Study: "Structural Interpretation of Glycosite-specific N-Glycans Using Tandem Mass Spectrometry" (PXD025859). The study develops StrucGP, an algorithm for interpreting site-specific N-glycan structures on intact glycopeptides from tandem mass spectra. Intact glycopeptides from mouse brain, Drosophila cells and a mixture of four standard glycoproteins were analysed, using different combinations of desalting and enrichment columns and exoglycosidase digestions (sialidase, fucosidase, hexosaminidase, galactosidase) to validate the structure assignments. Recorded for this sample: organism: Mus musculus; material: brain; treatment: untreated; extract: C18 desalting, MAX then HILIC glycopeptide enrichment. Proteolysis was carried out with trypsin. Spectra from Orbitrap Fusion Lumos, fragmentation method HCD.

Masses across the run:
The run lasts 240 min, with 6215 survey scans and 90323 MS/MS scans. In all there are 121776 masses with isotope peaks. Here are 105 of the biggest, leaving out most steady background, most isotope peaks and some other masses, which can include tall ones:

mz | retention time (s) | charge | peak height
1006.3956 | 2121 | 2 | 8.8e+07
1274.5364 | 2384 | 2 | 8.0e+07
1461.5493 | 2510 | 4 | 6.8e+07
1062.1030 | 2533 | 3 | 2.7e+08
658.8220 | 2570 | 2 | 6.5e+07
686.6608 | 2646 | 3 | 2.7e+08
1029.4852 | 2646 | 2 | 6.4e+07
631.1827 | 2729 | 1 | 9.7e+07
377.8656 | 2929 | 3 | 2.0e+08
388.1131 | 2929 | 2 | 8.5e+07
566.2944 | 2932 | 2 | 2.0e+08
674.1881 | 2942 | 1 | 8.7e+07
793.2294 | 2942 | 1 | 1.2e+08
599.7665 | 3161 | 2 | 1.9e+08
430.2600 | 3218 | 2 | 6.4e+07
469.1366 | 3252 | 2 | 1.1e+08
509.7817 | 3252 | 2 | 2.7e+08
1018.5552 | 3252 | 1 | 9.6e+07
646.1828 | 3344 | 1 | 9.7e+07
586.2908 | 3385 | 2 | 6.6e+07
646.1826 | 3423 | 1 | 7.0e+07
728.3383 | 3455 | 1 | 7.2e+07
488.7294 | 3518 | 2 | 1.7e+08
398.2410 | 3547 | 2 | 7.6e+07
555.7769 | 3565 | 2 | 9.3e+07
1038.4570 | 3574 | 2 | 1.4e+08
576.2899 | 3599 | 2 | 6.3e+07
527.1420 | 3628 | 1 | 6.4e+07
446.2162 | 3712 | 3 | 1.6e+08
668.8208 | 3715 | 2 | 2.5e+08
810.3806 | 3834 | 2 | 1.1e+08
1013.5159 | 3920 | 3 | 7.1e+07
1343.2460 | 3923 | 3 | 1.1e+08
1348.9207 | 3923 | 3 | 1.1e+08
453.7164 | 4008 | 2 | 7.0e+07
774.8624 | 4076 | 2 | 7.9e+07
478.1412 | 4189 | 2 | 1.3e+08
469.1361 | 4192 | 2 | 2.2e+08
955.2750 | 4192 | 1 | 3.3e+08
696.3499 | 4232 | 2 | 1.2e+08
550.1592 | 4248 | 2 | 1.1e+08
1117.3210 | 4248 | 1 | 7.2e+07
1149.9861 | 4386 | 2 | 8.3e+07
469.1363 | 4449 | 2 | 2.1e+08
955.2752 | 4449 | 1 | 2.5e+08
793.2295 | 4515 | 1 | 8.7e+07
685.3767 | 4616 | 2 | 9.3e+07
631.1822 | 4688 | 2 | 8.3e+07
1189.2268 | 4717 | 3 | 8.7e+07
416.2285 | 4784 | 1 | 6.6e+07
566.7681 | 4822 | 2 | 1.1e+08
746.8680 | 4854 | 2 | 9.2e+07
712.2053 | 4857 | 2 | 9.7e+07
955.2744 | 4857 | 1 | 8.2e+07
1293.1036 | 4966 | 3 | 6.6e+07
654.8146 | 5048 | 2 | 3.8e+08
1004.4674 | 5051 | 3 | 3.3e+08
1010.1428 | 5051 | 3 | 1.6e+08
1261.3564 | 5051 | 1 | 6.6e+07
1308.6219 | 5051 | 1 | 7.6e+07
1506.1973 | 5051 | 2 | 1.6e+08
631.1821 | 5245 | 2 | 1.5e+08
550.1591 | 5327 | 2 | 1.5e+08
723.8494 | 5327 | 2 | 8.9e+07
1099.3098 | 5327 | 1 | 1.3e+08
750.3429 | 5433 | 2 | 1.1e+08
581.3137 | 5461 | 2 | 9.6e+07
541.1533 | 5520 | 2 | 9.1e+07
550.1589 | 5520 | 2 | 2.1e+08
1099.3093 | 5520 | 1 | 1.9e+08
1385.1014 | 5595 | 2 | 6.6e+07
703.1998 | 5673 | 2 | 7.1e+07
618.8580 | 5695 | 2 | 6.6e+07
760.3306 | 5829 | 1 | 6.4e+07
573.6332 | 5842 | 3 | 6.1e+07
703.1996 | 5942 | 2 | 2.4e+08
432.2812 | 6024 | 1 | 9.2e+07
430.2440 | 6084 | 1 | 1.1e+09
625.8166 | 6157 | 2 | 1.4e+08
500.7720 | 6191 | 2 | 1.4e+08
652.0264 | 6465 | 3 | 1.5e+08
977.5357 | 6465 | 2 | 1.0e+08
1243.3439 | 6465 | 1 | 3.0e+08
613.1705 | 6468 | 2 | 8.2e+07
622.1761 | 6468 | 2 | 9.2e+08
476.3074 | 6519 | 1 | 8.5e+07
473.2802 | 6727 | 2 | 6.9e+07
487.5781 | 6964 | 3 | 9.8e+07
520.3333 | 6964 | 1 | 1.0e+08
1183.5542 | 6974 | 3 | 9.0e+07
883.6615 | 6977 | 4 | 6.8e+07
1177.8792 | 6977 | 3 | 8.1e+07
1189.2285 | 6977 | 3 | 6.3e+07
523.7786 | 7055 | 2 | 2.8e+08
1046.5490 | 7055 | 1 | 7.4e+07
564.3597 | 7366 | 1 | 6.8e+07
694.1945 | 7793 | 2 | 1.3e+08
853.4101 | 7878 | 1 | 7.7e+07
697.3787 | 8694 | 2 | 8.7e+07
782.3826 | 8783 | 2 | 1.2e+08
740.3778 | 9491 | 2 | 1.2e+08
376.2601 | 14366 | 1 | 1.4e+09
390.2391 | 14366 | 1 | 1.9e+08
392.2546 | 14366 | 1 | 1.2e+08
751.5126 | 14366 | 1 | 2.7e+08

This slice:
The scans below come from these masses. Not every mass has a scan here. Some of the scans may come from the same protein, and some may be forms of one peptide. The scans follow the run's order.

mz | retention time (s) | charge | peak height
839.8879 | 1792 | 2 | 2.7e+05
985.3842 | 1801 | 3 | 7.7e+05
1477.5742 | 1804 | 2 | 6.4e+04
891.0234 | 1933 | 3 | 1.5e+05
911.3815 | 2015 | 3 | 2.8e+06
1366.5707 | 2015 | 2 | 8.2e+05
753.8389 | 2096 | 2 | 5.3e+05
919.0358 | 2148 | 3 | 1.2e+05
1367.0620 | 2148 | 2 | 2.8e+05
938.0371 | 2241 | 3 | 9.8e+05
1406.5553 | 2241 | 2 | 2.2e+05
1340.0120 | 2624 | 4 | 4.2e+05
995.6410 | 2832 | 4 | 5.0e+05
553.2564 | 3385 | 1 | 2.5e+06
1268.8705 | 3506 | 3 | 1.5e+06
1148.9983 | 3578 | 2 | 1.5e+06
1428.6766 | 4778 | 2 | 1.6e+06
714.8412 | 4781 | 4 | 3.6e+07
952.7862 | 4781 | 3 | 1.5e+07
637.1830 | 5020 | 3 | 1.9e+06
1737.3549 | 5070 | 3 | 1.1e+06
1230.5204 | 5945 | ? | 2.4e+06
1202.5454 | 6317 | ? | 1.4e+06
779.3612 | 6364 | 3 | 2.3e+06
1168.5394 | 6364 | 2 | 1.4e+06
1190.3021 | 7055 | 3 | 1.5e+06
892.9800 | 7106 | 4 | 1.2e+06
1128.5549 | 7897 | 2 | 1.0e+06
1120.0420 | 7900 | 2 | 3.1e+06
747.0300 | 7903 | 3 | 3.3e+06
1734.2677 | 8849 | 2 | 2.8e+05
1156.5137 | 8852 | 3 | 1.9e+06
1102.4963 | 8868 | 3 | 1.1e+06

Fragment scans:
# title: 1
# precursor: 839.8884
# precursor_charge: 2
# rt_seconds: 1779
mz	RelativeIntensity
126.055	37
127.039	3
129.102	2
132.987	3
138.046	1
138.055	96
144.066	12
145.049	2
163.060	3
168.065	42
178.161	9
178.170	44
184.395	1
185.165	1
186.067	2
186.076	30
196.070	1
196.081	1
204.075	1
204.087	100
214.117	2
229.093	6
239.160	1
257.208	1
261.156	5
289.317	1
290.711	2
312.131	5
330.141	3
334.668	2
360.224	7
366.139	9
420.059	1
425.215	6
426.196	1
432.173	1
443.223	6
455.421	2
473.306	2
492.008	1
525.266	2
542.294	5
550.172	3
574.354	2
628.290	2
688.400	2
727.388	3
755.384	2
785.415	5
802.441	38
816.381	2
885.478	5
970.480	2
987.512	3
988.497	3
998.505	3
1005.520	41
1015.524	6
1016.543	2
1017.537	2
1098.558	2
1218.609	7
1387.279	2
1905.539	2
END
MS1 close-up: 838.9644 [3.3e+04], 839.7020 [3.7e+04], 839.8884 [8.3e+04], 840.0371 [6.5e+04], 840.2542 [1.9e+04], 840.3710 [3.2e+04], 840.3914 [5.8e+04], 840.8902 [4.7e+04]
Proposed peptides:
- NNTIVNK with an N-glycan of about 876 Da, composition not settled | 90%
Labelled peaks:
204.087 HexNAc oxonium
138.055 HexNAc fragment oxonium
168.065 HexNAc-2H2O oxonium
1005.520 Y1+
802.441 Y0+
186.076 HexNAc-H2O oxonium
144.066 HexNAc fragment oxonium
366.139 HexHexNAc oxonium
360.224 y_3+
229.093 b_2+
425.215 b_4-H2O+
443.223 b_4+
312.131 b_3-H2O+
261.156 y_2+
542.294 b_5+
330.141 b_3+
574.354 y_5+
473.306 y_4+
129.102 y_1-H2O+
688.400 y_6+
525.266 b_5-NH3+
214.117 int VN
426.196 b_4-NH3+

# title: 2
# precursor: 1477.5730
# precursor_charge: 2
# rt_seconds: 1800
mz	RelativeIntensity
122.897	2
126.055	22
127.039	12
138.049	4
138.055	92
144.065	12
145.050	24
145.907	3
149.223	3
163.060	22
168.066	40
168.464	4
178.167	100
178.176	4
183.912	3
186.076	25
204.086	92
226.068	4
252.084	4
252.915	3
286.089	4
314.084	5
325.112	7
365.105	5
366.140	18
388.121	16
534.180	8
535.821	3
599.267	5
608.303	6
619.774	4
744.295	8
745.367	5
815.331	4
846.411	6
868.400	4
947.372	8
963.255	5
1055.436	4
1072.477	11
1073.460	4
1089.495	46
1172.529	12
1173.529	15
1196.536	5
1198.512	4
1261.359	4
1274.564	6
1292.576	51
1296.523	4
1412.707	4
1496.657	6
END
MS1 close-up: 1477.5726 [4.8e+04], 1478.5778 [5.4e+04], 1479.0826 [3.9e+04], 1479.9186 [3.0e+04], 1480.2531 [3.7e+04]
Proposed peptides:
- N(HexNAc2Hex9)ETHFDAGAK | 90%
Labelled peaks:
204.086 HexNAc oxonium
138.055 HexNAc fragment oxonium
1292.576 Y1+
1089.495 Y0+
168.066 HexNAc-2H2O oxonium
186.076 HexNAc-H2O oxonium
366.140 HexHexNAc oxonium
144.065 HexNAc fragment oxonium
744.295 b_6+
846.411 y_8+
608.303 y_6+
745.367 y_7+
815.331 b_7+

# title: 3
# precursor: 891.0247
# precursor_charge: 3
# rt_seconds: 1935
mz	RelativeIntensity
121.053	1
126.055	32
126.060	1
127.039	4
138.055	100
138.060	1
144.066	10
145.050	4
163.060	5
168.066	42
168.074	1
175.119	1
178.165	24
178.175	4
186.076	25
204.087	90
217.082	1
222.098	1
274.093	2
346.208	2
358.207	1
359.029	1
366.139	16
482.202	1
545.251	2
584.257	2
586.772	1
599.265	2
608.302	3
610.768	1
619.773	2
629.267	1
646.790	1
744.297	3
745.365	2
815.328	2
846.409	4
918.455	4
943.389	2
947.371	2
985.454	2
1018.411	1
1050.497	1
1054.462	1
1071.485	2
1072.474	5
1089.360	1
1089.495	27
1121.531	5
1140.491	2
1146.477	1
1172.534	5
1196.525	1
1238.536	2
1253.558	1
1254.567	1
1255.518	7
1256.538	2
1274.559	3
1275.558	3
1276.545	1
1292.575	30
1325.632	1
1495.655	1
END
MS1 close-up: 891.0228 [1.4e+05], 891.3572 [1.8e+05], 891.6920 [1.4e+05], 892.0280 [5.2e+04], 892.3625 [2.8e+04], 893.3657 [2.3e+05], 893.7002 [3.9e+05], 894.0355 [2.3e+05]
Proposed peptides:
- N(HexNAc3Hex6)ETHFDAGAK | 90%
Labelled peaks:
138.055 HexNAc fragment oxonium
204.087 HexNAc oxonium
168.066 HexNAc-2H2O oxonium
1292.575 Y1+
1089.495 Y0+
186.076 HexNAc-H2O oxonium
366.139 HexHexNAc oxonium
144.066 HexNAc fragment oxonium
846.409 y_8+
608.302 y_6+
744.297 b_6+
943.389 b_9+
745.365 y_7+
346.208 y_4+
815.328 b_7+
545.251 Y0++
629.267 b_5+
1495.655 Y2+
482.202 b_4+
646.790 Y1++

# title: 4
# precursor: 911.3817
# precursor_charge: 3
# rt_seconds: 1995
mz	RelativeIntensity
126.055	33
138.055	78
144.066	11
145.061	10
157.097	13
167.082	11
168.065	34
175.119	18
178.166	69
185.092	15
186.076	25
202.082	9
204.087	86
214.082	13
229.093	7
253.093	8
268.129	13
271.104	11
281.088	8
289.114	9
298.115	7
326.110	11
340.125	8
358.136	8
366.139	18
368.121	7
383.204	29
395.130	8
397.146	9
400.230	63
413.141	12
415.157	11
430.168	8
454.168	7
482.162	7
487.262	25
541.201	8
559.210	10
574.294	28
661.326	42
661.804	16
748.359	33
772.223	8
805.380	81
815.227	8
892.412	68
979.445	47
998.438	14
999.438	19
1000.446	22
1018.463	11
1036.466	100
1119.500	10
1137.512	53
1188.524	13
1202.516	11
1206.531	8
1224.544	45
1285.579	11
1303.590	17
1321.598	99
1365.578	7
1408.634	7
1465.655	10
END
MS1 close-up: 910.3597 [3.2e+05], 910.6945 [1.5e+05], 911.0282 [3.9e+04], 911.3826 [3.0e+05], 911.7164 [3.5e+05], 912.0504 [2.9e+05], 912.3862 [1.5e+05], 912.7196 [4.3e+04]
Proposed peptides:
- GGGGNSSSSGSGSGSGSGSPSTGSSGSSSSPGAR | 99%
Labelled peaks:
1036.466 y_12+
1321.598 y_15+
805.380 y_9+
892.412 y_10+
400.230 y_4+
1137.512 y_13+
979.445 y_11+
1224.544 y_14+
661.326 y_7+
748.359 y_8+
383.204 y_4-NH3+
574.294 y_6+
487.262 y_5+
175.119 y_1+
1303.590 y_15-H2O+
185.092 int SP
157.097 int SP-CO
413.141 b_6-NH3+
167.082 int SP-H2O
271.104 int NSS-H2O
1018.463 y_12-H2O+
326.110 b_5-NH3+
1119.500 y_13-H2O+
145.061 int SG
1465.655 y_17+
202.082 int NS
289.114 int NSS
1206.531 y_14-H2O+
430.168 b_6+
229.093 b_4+
1408.634 y_16+

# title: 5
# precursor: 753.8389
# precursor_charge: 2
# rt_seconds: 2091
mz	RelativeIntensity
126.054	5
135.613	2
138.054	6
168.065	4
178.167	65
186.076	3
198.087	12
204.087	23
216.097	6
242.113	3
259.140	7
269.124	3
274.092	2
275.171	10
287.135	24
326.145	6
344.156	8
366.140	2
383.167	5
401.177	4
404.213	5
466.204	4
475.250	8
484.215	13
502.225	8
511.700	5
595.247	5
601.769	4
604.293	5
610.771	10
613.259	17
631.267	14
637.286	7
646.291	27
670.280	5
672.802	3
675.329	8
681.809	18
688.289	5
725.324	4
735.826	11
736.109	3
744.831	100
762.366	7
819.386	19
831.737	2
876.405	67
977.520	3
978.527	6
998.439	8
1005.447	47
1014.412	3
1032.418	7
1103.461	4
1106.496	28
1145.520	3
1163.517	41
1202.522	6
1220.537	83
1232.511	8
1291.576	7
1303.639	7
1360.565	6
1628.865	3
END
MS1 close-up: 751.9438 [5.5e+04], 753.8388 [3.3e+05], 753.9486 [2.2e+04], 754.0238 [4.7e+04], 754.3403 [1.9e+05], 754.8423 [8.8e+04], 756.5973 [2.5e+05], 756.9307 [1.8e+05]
Proposed peptides:
- STWRDC(cam)PEAEQK | 99%
Labelled peaks:
744.831 parent-H2O++
646.291 b_5+
275.171 y_2+
475.250 y_4+
1232.511 b_10+
1032.418 b_8+
1360.565 b_11+
404.213 y_3+
604.293 y_5+
1103.461 b_9+
1014.412 b_8-H2O+

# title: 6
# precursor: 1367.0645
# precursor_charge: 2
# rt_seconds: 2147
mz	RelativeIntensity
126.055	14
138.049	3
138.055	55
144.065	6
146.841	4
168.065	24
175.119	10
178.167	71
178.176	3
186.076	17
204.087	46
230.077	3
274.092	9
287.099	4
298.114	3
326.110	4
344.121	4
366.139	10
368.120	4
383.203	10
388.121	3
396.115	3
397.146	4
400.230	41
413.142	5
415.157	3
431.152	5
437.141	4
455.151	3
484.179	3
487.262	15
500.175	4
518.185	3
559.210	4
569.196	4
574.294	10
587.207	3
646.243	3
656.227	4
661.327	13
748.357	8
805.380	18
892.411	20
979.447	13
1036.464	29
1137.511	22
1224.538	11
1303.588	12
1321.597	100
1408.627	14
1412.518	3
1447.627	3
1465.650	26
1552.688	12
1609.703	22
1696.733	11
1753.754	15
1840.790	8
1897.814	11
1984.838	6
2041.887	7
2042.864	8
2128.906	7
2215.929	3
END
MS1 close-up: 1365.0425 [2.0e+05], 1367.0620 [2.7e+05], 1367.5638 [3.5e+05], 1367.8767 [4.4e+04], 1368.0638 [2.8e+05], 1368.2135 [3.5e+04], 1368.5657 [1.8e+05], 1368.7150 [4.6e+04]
Relative to scan 4, this peptide measures about 0.99 Da heavier. The peaks in common include that scan's y_10+, y_11+, y_12+, y_13+, y_14+, y_15+, y_16+ and y_17+. Moved by the same mass: that scan's b_6+ to 431.152.
Proposed peptides:
- GGGGN(deam)SSSSGSGSGSGSGSPSTGSSGSSSSPGAR | 65%
- other | 35%
Labelled peaks:
1321.597 y_15+
400.230 y_4+
1036.464 y_12+
1465.650 y_17+
1137.511 y_13+
1609.703 y_19+
892.411 y_10+
805.380 y_9+
1753.754 y_21+
487.262 y_5+
1408.627 y_16+
979.447 y_11+
661.327 y_7+
1552.688 y_18+
1303.588 y_15-H2O+
1897.814 y_23+
1224.538 y_14+
1696.733 y_20+
175.119 y_1+
574.294 y_6+
383.203 y_4-NH3+
748.357 y_8+
1840.790 y_22+
2128.906 y_26+
1984.838 y_24+
413.142 b_6-H2O+
431.152 b_6+
287.099 int GGGN(deam)
326.110 b_5-H2O+
500.175 b_7-H2O+
344.121 b_5+
1412.518 b_19+
587.207 b_8-H2O+
518.185 b_7+
230.077 int GGN(deam)
1447.627 y_17-H2O+
2215.929 y_27+

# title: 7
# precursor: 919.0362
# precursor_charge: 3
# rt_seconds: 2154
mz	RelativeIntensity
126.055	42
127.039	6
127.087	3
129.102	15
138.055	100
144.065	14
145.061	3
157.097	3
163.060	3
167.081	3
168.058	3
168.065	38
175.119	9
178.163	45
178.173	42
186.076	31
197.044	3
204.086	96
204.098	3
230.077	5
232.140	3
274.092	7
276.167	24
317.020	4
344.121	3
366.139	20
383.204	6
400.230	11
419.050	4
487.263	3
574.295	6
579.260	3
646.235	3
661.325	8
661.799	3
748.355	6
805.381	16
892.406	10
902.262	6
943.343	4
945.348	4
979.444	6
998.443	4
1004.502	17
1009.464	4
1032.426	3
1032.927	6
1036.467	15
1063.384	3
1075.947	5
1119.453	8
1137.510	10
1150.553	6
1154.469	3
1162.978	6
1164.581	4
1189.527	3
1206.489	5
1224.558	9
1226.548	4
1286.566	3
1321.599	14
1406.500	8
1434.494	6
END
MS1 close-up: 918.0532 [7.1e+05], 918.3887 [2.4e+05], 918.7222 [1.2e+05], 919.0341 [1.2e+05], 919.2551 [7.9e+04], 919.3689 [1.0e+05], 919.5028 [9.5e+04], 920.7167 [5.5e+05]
Proposed peptides:
- GGGNS(ph)SSSGSGSGSGSGSPSTGSSGSSSSPGAR | 25%
- GGGNSS(ph)SSGSGSGSGSGSPSTGSSGSSSSPGAR | 15%
- GGGNSSSSGSGSGSGSGS(ph)PSTGSSGSSSSPGAR | 15%
- GGGNSSS(ph)SGSGSGSGSGSPSTGSSGSSSSPGAR | 10%
- other | 35%
Labelled peaks (best match):
805.381 y_9+
1036.467 y_12+
1321.599 y_15+
400.230 y_4+
892.406 y_10+
1137.510 y_13+
175.119 y_1+
1224.558 y_14+
661.325 y_7+
383.204 y_4-NH3+
1434.494 b_18+
574.295 y_6+
979.444 y_11+
748.355 y_8+
487.263 y_5+

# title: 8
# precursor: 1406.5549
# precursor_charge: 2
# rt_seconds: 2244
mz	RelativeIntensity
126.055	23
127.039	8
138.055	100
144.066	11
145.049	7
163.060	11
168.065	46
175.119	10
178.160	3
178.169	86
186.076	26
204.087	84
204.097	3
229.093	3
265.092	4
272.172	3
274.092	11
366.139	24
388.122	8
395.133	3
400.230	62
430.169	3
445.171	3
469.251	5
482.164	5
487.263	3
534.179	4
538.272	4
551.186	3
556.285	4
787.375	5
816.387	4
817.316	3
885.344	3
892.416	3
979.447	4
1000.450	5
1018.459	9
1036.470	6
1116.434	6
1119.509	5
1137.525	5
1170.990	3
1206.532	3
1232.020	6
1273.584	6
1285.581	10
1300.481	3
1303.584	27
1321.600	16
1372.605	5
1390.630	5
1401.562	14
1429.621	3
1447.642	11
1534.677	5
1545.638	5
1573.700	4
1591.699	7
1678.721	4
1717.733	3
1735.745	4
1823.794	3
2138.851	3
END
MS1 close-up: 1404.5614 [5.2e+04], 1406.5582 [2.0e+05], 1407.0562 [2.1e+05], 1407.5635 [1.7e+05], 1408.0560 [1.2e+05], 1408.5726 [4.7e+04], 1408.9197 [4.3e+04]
Against scan 4, the neutral mass is about 79.97 Da heavier. The peaks in common include scan 4's b_4+, b_6+, y_1+ and y_4+. Moved by the same mass: scan 4's y_9+ to 885.344, y_12+ to 1116.434, y_15+ to 1401.562, y_17+ to 1545.638.
Proposed peptides:
- GGGGNSSSSGSGSGSGSGSPSTGSSGSSSS(ph)PGAR | 65%
- GGGGNSSSSGSGSGSGSGSPSTGSSGSSS(ph)SPGAR | 20%
- other | 15%
Labelled peaks (best match):
400.230 y_4+
1303.584 y_15-H3PO4+
1401.562 y_15+
1447.642 y_17-H3PO4+
175.119 y_1+
1018.459 y_12-H3PO4+
1591.699 y_19-H3PO4+
1116.434 y_12+
1545.638 y_17+
469.251 y_5-H3PO4+
787.375 y_9-H3PO4+
1390.630 y_16-H3PO4+
1119.509 y_13-H3PO4+
1534.677 y_18-H3PO4+
1678.721 y_20-H3PO4+
556.285 y_6-H3PO4+
1735.745 y_21-H3PO4+
817.316 b_11-H2O+
229.093 b_4+
430.169 b_6+
885.344 y_9+
1206.532 y_14-H3PO4+

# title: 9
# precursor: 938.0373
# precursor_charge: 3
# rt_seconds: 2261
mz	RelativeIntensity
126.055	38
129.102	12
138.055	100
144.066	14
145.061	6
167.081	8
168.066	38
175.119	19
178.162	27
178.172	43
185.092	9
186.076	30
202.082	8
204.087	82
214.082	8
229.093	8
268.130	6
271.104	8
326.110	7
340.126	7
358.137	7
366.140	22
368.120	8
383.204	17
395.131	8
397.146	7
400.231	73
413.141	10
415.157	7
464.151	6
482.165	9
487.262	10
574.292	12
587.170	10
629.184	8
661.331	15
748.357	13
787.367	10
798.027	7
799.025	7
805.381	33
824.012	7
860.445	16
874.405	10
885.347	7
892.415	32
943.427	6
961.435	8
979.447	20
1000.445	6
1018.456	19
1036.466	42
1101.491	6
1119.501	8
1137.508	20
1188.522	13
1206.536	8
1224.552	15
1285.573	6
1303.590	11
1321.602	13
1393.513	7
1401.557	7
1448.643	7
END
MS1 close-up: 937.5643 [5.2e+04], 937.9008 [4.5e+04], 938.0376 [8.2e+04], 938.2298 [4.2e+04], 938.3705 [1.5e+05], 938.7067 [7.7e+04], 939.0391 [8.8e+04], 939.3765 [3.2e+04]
Proposed peptides:
- GGGGNSSS(ph)SGSGSGSGSGSPSTGSSGSSSSPGAR | 20%
- GGGGNSS(ph)SSGSGSGSGSGSPSTGSSGSSSSPGAR | 15%
- GGGGNSSSS(ph)GSGSGSGSGSPSTGSSGSSSSPGAR | 15%
- GGGGNSSSSGSGSGSGSGS(ph)PSTGSSGSSSSPGAR | 10%
- other | 40%
Labelled peaks (best match):
400.231 y_4+
1036.466 y_12+
805.381 y_9+
892.415 y_10+
1137.508 y_13+
979.447 y_11+
175.119 y_1+
1018.456 y_12-H2O+
383.204 y_4-NH3+
661.331 y_7+
1224.552 y_14+
1321.602 y_15+
748.357 y_8+
574.292 y_6+
1303.590 y_15-H2O+
487.262 y_5+
874.405 y_10-H2O+
787.367 y_9-H2O+
413.141 b_6-NH3+
185.092 int SP
1119.501 y_13-H2O+
1206.536 y_14-H2O+
961.435 y_11-H2O+
202.082 int NS
229.093 b_4+
167.081 int SP-H2O
326.110 b_5-NH3+
1393.513 b_19-H3PO4+
1448.643 y_17-NH3+
145.061 int SG

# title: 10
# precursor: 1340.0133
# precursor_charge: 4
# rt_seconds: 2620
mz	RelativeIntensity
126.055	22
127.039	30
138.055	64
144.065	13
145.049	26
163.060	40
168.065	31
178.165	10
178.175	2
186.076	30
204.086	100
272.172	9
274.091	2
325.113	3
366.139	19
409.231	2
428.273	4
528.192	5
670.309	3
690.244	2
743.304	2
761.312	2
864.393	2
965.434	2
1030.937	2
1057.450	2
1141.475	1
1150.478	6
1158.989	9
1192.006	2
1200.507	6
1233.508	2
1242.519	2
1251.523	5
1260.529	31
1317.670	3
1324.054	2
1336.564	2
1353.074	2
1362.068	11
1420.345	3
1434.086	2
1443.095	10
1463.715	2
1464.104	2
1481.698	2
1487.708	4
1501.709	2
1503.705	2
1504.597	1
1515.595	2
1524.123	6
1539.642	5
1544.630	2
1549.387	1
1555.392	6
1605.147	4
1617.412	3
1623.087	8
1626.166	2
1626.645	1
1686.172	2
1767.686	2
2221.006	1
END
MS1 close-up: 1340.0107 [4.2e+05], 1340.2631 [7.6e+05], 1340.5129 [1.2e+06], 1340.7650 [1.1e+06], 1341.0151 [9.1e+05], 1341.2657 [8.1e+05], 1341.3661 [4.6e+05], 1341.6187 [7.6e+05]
Proposed peptides:
- ANASEGTFPNC(cam)TGHC(cam)THPR, glycosylated (about 3243 Da of glycan, composition uncertain) | 90%
Labelled peaks:
204.086 HexNAc oxonium
138.055 HexNAc fragment oxonium
1260.529 Y2++
168.065 HexNAc-2H2O oxonium
186.076 HexNAc-H2O oxonium
366.139 HexHexNAc oxonium
144.065 HexNAc fragment oxonium
1158.989 Y1++
272.172 y_2+
528.192 Hex2HexNAc oxonium
670.309 y_5+
965.434 y_8+
761.312 b_8-NH3+
864.393 y_7+
409.231 y_3+
274.091 NeuAc-H2O oxonium
1057.450 Y0++
1336.564 y_11+

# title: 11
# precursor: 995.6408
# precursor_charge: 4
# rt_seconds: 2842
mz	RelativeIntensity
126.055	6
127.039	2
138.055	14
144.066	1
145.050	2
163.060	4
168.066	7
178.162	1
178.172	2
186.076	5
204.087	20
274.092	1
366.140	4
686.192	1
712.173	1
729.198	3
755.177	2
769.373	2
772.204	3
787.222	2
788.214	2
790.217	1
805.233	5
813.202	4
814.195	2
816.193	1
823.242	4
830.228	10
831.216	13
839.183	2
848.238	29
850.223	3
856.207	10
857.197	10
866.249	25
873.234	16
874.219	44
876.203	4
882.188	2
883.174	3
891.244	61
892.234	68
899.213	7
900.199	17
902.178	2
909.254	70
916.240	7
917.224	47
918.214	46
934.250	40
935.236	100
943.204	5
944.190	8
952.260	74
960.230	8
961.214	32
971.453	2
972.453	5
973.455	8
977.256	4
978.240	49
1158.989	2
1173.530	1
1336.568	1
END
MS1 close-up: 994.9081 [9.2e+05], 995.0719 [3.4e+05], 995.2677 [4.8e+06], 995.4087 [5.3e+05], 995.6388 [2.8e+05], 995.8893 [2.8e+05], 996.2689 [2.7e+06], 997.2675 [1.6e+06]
Proposed peptides: no confident match

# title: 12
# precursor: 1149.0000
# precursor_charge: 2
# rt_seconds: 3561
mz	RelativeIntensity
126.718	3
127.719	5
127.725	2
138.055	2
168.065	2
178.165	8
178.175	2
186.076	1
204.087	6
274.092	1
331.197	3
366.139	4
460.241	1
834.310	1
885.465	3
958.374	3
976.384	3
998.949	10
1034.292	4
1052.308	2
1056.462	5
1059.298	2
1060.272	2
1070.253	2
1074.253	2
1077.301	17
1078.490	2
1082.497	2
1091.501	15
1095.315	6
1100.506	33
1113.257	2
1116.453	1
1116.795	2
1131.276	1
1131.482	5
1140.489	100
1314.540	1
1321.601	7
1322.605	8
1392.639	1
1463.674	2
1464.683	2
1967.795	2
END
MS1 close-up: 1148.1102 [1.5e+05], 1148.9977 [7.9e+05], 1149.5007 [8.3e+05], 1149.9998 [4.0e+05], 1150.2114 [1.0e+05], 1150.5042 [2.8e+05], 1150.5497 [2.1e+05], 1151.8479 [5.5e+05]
Proposed peptides:
- EGDGSATTDAAPATS(ph)PKAEEPSK | 75%
- EGDGSATTDAAPAT(ph)SPKAEEPSK | 10%
Labelled peaks (best match):
1140.489 parent-NH3++
1322.605 y_12+ iso1
1321.601 y_12+
885.465 y_8+
331.197 y_3+
976.384 b_11+
958.374 b_11-H2O+
1464.683 y_14+ iso1
1463.674 y_14+
834.310 b_9+
1392.639 y_13+
1314.540 b_15-H3PO4+
460.241 y_4+

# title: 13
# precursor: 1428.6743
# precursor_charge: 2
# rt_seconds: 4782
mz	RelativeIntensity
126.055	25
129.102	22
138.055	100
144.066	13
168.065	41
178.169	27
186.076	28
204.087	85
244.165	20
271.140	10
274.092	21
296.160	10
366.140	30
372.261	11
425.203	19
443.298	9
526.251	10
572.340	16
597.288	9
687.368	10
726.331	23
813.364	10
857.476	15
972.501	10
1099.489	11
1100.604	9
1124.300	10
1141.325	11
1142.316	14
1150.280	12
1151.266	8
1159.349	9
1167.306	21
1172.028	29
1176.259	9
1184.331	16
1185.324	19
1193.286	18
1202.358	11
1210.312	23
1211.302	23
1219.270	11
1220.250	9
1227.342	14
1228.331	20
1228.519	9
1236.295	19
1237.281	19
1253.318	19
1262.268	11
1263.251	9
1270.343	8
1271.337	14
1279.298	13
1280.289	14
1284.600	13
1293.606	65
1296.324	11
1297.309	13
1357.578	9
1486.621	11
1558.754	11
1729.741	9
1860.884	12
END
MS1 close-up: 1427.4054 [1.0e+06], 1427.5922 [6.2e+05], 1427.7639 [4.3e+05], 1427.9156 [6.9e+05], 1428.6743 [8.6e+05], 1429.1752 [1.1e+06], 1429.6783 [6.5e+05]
Proposed peptides:
- AAQPPTETAESSQAEEEKDAVDEAKPK | 90%
Labelled peaks:
1293.606 y_24++
129.102 y_1-H2O+
244.165 y_2+
572.340 y_5+
857.476 y_8+
1284.600 y_24-H2O++
1860.884 y_17+
372.261 y_3+
1558.754 y_14+
687.368 y_6+
972.501 y_9+
271.140 b_3+
443.298 y_4+
1100.604 y_10+

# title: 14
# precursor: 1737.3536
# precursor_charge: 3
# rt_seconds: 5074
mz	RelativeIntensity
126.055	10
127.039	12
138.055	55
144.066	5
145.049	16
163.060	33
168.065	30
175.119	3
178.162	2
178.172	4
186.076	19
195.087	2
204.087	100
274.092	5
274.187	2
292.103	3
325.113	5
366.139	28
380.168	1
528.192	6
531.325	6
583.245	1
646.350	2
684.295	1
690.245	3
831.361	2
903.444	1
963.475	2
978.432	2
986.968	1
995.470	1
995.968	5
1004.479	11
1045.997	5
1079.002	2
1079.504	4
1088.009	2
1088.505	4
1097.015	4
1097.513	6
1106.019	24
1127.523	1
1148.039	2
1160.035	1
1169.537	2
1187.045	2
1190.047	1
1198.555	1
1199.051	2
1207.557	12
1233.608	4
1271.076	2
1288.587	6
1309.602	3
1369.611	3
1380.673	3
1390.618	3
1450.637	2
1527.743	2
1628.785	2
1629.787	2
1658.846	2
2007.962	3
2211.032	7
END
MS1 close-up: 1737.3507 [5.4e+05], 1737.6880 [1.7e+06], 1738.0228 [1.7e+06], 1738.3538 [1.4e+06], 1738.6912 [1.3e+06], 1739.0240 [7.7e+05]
Proposed peptides:
- GHNATFFGNVNDSAVVR plus an N-glycan of composition HexNAc6Hex9Fuc1NeuAc2 (+3405.200 Da), site not determined | 90%
Labelled peaks:
204.087 HexNAc oxonium
138.055 HexNAc fragment oxonium
168.065 HexNAc-2H2O oxonium
366.139 HexHexNAc oxonium
1106.019 Y2++
186.076 HexNAc-H2O oxonium
1004.479 Y1++
2211.032 Y2+
531.325 y_5+
528.192 Hex2HexNAc oxonium
144.066 HexNAc fragment oxonium
274.092 NeuAc-H2O oxonium
175.119 y_1+
2007.962 Y1+
292.103 NeuAc oxonium
1187.045 Y3++
195.087 b_2+
646.350 y_6+
274.187 y_2+
380.168 b_4+

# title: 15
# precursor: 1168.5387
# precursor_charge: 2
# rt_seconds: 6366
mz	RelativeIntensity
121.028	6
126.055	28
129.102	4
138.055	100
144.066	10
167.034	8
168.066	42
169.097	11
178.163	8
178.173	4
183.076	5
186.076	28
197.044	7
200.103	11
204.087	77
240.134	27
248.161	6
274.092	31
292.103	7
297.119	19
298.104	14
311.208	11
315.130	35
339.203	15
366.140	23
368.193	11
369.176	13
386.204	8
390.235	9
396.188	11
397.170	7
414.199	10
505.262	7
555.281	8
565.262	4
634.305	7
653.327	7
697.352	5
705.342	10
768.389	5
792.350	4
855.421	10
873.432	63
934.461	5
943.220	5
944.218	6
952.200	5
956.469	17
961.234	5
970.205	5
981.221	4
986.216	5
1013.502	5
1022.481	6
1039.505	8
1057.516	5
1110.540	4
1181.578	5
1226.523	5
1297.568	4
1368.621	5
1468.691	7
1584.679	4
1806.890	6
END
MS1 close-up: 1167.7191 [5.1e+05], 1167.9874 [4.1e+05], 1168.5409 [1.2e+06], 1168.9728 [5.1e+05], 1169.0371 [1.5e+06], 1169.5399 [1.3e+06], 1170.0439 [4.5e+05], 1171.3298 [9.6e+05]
Proposed peptides:
- QADVPAAVTDAAATT(ph)PAAEDAATK | 95%
Labelled peaks:
873.432 y_9+
315.130 b_3+
240.134 int PAA
297.119 b_3-H2O+
956.469 y_10-H3PO4+
339.203 int VPAA
298.104 b_3-NH3+
369.176 int PAAE
200.103 b_2+
396.188 b_4-H2O+
414.199 b_4+
705.342 y_7+
855.421 y_9-H2O+
390.235 y_4+
1039.505 b_11+
555.281 int PAAVTD
386.204 a_4+
653.327 b_7+
634.305 y_6+
505.262 y_5+
397.170 b_4-NH3+
1022.481 b_11-NH3+
248.161 y_2+
1181.578 b_13+
183.076 b_2-NH3+
1057.516 y_11-H3PO4+
1226.523 y_12+
129.102 y_1-H2O+
1110.540 b_12+
1584.679 y_16+
565.262 b_6-NH3+
1297.568 y_13+

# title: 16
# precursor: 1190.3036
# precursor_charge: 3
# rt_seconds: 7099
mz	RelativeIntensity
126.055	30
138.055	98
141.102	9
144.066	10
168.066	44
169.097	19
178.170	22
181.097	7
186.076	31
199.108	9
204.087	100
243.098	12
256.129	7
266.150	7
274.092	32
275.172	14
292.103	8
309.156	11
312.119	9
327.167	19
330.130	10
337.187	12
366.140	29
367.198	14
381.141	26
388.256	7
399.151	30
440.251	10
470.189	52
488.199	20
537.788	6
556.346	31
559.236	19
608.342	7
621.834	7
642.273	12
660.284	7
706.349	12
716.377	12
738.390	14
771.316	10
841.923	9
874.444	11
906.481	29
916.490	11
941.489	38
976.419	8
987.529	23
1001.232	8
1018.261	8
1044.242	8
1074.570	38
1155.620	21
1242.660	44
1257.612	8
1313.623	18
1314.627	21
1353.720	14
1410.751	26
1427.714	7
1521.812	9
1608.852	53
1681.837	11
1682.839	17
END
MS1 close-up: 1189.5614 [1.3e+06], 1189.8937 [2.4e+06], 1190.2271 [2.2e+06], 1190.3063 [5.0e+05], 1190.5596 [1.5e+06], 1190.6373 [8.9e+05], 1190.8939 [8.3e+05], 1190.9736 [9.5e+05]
Proposed peptides:
- APLPPSGPAQAPAPTPAPTQLPTPAPAPAPAPASGPGPR | 90%
Labelled peaks:
1608.852 y_18+
1242.660 y_14+
1074.570 y_12+
906.481 y_10+
1410.751 y_16+
987.529 b_11+
1155.620 b_13+
169.097 b_2+
327.167 int PTQ
1353.720 b_15+
367.198 int PAPT
738.390 y_8+
337.187 int APAP
309.156 int GPGP
916.490 b_10+
440.251 int PTQL
1521.812 b_17+
141.102 a_2+
266.150 int PAP
608.342 int PAPTQL
621.834 y_14++
256.129 int PAS
537.788 y_12++

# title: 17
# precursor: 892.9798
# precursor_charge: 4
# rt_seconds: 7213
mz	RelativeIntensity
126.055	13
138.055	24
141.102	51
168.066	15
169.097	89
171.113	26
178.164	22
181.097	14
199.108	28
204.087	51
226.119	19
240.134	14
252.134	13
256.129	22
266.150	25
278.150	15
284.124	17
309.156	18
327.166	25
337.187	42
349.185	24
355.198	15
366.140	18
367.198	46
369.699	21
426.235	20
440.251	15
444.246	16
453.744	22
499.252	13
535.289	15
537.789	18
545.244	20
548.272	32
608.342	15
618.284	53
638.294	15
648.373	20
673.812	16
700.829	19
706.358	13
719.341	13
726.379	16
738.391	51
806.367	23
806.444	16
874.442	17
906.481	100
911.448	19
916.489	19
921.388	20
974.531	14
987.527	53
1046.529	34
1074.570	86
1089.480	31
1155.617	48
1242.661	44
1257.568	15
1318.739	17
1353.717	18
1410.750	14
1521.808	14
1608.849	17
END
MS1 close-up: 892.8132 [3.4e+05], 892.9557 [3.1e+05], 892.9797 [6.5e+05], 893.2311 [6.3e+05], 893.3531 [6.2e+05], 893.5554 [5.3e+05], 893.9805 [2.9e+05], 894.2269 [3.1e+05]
Same neutral mass as scan 16, at another charge, but 2 min later. Shared peaks include scan 16's b_17+, y_8+, y_10+, y_12+, y_12++, y_14+, y_16+ and y_18+.
Proposed peptides:
- APLPPSGPAQAPAPTPAPTQLPTPAPAPAPAPASGPGPR | 90%
Labelled peaks:
906.481 y_10+
169.097 b_2+
1074.570 y_12+
987.527 b_11+
141.102 a_2+
738.391 y_8+
1155.617 b_13+
367.198 int PAPT
1242.661 y_14+
337.187 int APAP
266.150 int PAP
327.166 int PTQ
256.129 int PAS
453.744 y_10++
369.699 y_8++
226.119 int GPA
916.489 b_10+
537.789 y_12++
1353.717 b_15+
309.156 int GPGP
1608.849 y_18+
608.342 int PAPTQL
440.251 int PTQL
535.289 int PAPTPA
240.134 int APA
1410.750 y_16+
1521.808 b_17+
252.134 int PGP

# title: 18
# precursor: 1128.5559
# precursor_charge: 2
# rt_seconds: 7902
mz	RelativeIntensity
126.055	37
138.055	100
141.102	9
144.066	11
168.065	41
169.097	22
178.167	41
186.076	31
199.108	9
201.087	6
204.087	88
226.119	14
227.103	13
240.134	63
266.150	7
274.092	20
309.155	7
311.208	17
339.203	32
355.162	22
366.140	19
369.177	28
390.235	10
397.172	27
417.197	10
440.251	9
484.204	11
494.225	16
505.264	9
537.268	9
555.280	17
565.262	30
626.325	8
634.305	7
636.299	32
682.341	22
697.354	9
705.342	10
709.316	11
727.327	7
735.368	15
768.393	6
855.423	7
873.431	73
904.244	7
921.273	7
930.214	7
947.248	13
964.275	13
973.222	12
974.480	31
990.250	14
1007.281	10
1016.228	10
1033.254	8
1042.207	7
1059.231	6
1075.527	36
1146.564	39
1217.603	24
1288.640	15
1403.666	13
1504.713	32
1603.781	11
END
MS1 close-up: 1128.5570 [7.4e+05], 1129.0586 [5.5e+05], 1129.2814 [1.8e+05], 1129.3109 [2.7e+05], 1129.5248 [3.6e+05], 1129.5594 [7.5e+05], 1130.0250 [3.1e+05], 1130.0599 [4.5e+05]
Compared with scan 15, this peptide measures about 79.97 Da lighter. Recurring here: scan 15's y_4+, y_5+, y_6+, y_7+ and y_9+. Shifted by that mass: scan 15's y_12+ to 1146.564, y_13+ to 1217.603, y_16+ to 1504.713.
Proposed peptides:
- QADVPAAVTDAAATTPAAEDAATK | 99%
Labelled peaks:
873.431 y_9+
240.134 int PAA
1146.564 y_12+
1075.527 y_11+
1504.713 y_16+
339.203 int VPAA
636.299 b_7-NH3+
974.480 y_10+
565.262 b_6-NH3+
369.177 int PAAE
397.172 b_4-NH3+
1217.603 y_13+
555.280 int PAAVTD
494.225 b_5-NH3+
1288.640 y_14+
735.368 b_8-NH3+
1403.666 y_15+
1603.781 y_17+
484.204 int PAAED
705.342 y_7+
390.235 y_4+
440.251 int PAAVT
505.264 y_5+
855.423 y_9-H2O+
634.305 y_6+

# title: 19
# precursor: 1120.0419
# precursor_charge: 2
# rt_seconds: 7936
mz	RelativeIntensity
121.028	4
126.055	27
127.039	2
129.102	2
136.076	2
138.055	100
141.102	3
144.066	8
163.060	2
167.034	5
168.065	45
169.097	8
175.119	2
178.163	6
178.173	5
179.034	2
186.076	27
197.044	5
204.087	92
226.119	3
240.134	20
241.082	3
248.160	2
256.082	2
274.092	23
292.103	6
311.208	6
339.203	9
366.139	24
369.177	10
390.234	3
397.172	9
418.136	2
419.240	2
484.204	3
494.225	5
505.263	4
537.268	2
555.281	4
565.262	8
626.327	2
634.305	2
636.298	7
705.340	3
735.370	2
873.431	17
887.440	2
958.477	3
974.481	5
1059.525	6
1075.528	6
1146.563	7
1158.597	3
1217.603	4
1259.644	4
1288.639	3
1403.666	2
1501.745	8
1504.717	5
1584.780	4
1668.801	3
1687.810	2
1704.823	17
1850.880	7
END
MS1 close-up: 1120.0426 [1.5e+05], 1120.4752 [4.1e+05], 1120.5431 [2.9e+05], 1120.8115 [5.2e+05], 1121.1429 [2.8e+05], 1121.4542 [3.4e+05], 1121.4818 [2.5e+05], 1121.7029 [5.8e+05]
Relative to scan 18, the neutral mass is about 17.03 Da lighter. Recurring here: that scan's y_9+, y_10+, y_11+, y_12+, y_13+, y_14+, y_15+ and y_16+.
Proposed peptides:
- (pyro)-QADVPAAVTDAAATTPAAEDAATK | 99%
Labelled peaks:
873.431 y_9+
369.177 a_4+
397.172 b_4+
565.262 b_6+
636.298 b_7+
1146.563 y_12+
1075.528 y_11+
494.225 b_5+
974.481 y_10+
1504.717 y_16+
1217.603 y_13+
505.263 y_5+
705.340 y_7+
390.234 y_4+
1288.639 y_14+
1403.666 y_15+
735.370 b_8+
634.305 y_6+
129.102 y_1-H2O+
248.160 y_2+
537.268 a_6+

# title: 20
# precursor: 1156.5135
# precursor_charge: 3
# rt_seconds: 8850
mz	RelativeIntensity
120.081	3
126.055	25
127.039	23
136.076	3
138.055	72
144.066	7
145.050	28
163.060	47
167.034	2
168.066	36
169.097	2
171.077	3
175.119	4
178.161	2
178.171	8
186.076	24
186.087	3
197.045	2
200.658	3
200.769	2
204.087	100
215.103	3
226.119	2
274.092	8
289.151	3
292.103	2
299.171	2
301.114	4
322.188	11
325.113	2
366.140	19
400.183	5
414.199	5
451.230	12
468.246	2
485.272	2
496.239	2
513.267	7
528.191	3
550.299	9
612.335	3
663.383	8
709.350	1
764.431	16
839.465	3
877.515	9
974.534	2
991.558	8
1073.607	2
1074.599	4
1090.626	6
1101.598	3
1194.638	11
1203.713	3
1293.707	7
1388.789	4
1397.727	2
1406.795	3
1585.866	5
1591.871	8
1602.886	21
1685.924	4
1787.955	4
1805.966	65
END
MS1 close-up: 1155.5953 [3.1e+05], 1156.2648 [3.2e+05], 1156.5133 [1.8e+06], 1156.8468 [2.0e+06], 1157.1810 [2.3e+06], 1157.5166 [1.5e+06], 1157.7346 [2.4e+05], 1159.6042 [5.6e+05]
Proposed peptides:
- VDGQLVNLTLVEFR carrying about 1865 Da of N-glycan of unsettled composition | 90%
Labelled peaks:
204.087 HexNAc oxonium
138.055 HexNAc fragment oxonium
1805.966 Y1+
168.066 HexNAc-2H2O oxonium
186.076 HexNAc-H2O oxonium
1602.886 Y0+
366.140 HexHexNAc oxonium
764.431 y_6+
451.230 y_3+
322.188 y_2+
877.515 y_7+
550.299 y_4+
991.558 y_8+
663.383 y_5+
513.267 b_5+
144.066 HexNAc fragment oxonium
1090.626 y_9+
400.183 b_4+
414.199 int DGQL
301.114 int DGQ
175.119 y_1+
1388.789 y_12+
1203.713 y_10+
528.191 Hex2HexNAc oxonium
612.335 b_6+
839.465 b_8+
186.087 int GQ
215.103 b_2+
120.081 imm(F)
485.272 a_5+
299.171 int GQL
496.239 b_5-NH3+
226.119 y_3++
974.534 y_8-NH3+
1073.607 y_9-NH3+
709.350 b_7-NH3+

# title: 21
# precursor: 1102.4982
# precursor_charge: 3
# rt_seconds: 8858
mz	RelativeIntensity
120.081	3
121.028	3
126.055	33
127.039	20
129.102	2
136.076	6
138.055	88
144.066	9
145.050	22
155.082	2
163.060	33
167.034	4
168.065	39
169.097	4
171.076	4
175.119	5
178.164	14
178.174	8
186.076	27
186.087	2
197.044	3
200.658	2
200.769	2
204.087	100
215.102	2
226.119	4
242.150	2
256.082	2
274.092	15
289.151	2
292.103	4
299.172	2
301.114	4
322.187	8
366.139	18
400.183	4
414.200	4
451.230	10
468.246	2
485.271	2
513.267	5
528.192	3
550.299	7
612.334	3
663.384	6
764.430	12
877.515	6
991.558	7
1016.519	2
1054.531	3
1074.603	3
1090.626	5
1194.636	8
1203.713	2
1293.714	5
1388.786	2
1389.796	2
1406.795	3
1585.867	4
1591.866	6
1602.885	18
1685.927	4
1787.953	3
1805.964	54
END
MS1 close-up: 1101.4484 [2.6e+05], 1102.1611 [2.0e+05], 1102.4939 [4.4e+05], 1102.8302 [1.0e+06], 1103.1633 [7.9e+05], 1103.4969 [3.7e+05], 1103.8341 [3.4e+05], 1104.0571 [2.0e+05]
Proposed peptides:
- VDGQLVNLTLVEFR with an N-glycan of about 1703 Da, composition not settled | 90%
Labelled peaks:
204.087 HexNAc oxonium
138.055 HexNAc fragment oxonium
1805.964 Y1+
168.065 HexNAc-2H2O oxonium
186.076 HexNAc-H2O oxonium
1602.885 Y0+
366.139 HexHexNAc oxonium
764.430 y_6+
451.230 y_3+
144.066 HexNAc fragment oxonium
322.187 y_2+
991.558 y_8+
550.299 y_4+
877.515 y_7+
663.384 y_5+
175.119 y_1+
513.267 b_5+
1090.626 y_9+
301.114 int DGQ
226.119 y_3++
414.200 int DGQL
400.183 b_4+
120.081 imm(F)
528.192 Hex2HexNAc oxonium
612.334 b_6+
1389.796 y_12+ iso1
485.271 a_5+
186.087 int GQ
1388.786 y_12+
299.172 int GQL
1203.713 y_10+
215.102 b_2+
242.150 int QL

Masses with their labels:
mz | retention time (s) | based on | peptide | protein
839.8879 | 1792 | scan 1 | NNTIVNK with an N-glycan of about 876 Da, composition not settled | Gaa
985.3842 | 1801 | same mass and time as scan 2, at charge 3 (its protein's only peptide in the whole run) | N(HexNAc2Hex9)ETHFDAGAK | Ace (rests on one peptide)
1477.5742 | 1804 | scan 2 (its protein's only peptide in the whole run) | N(HexNAc2Hex9)ETHFDAGAK | Ace (rests on one peptide)
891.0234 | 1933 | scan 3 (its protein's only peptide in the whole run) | N(HexNAc3Hex6)ETHFDAGAK | Ace (rests on one peptide)
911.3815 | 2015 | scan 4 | GGGGNSSSSGSGSGSGSGSPSTGSSGSSSSPGAR | Asph
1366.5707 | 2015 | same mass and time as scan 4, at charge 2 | GGGGNSSSSGSGSGSGSGSPSTGSSGSSSSPGAR | Asph
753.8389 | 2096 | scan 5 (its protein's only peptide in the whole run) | STWRDC(cam)PEAEQK | FAM188A (rests on one peptide)
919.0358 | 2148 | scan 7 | GGGNS(ph)SSSGSGSGSGSGSPSTGSSGSSSSPGAR (only a guess) | Asph, if the peptide is right
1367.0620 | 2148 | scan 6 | GGGGN(deam)SSSSGSGSGSGSGSPSTGSSGSSSSPGAR (uncertain) | Asph, if the peptide is right
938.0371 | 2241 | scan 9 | GGGGNSSS(ph)SGSGSGSGSGSPSTGSSGSSSSPGAR (only a guess) | Asph, if the peptide is right
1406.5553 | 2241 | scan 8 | GGGGNSSSSGSGSGSGSGSPSTGSSGSSSS(ph)PGAR (uncertain) | Asph, if the peptide is right
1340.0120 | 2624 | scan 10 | ANASEGTFPNC(cam)TGHC(cam)THPR with an N-glycan of about 3243 Da, composition not settled | Cntnap1
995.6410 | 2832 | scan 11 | unknown | -
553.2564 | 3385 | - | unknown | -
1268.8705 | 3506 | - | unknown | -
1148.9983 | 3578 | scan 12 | EGDGSATTDAAPATS(ph)PKAEEPSK (site uncertain) | Gap43
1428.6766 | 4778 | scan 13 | AAQPPTETAESSQAEEEKDAVDEAKPK | Gap43
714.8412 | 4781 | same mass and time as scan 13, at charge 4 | AAQPPTETAESSQAEEEKDAVDEAKPK | Gap43
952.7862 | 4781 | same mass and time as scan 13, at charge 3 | AAQPPTETAESSQAEEEKDAVDEAKPK | Gap43
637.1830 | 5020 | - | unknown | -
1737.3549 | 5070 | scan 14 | GHNATFFGNVNDSAVVR with an N-glycan of composition HexNAc6Hex9Fuc1NeuAc2 (+3405.200 Da); the site is not settled | Cntnap1
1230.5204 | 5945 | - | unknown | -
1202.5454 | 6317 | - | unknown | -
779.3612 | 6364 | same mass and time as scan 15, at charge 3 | QADVPAAVTDAAATT(ph)PAAEDAATK | Gap43
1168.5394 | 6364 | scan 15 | QADVPAAVTDAAATT(ph)PAAEDAATK | Gap43
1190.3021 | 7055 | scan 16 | APLPPSGPAQAPAPTPAPTQLPTPAPAPAPAPASGPGPR | Cntnap1
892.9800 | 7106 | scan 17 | APLPPSGPAQAPAPTPAPTQLPTPAPAPAPAPASGPGPR | Cntnap1
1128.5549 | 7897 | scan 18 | QADVPAAVTDAAATTPAAEDAATK | Gap43
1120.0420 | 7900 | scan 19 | (pyro)-QADVPAAVTDAAATTPAAEDAATK | Gap43
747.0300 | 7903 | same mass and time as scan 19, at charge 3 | (pyro)-QADVPAAVTDAAATTPAAEDAATK | Gap43
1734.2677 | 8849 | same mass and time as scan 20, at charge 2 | VDGQLVNLTLVEFR plus an N-glycan near 1865 Da; its composition is open | Cntnap1
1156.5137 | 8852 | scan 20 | VDGQLVNLTLVEFR with an N-glycan of about 1865 Da, composition not settled | Cntnap1
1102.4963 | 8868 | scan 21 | VDGQLVNLTLVEFR with an N-glycan of about 1703 Da, composition not settled | Cntnap1

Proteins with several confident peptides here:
- Scans 10, 14, 16, 17, 20 and 21: 4 peptides of Contactin-associated protein 1 (Cntnap1, O54991). These scans cover residues 119-135, 513-526, 948-966 and 1333-1371 of its 1385 residues.
- Scans 12, 13, 15, 18 and 19: 3 peptides of Neuromodulin (Gap43, P06837). These scans cover residues 82-104 and 158-208 of its 227 residues.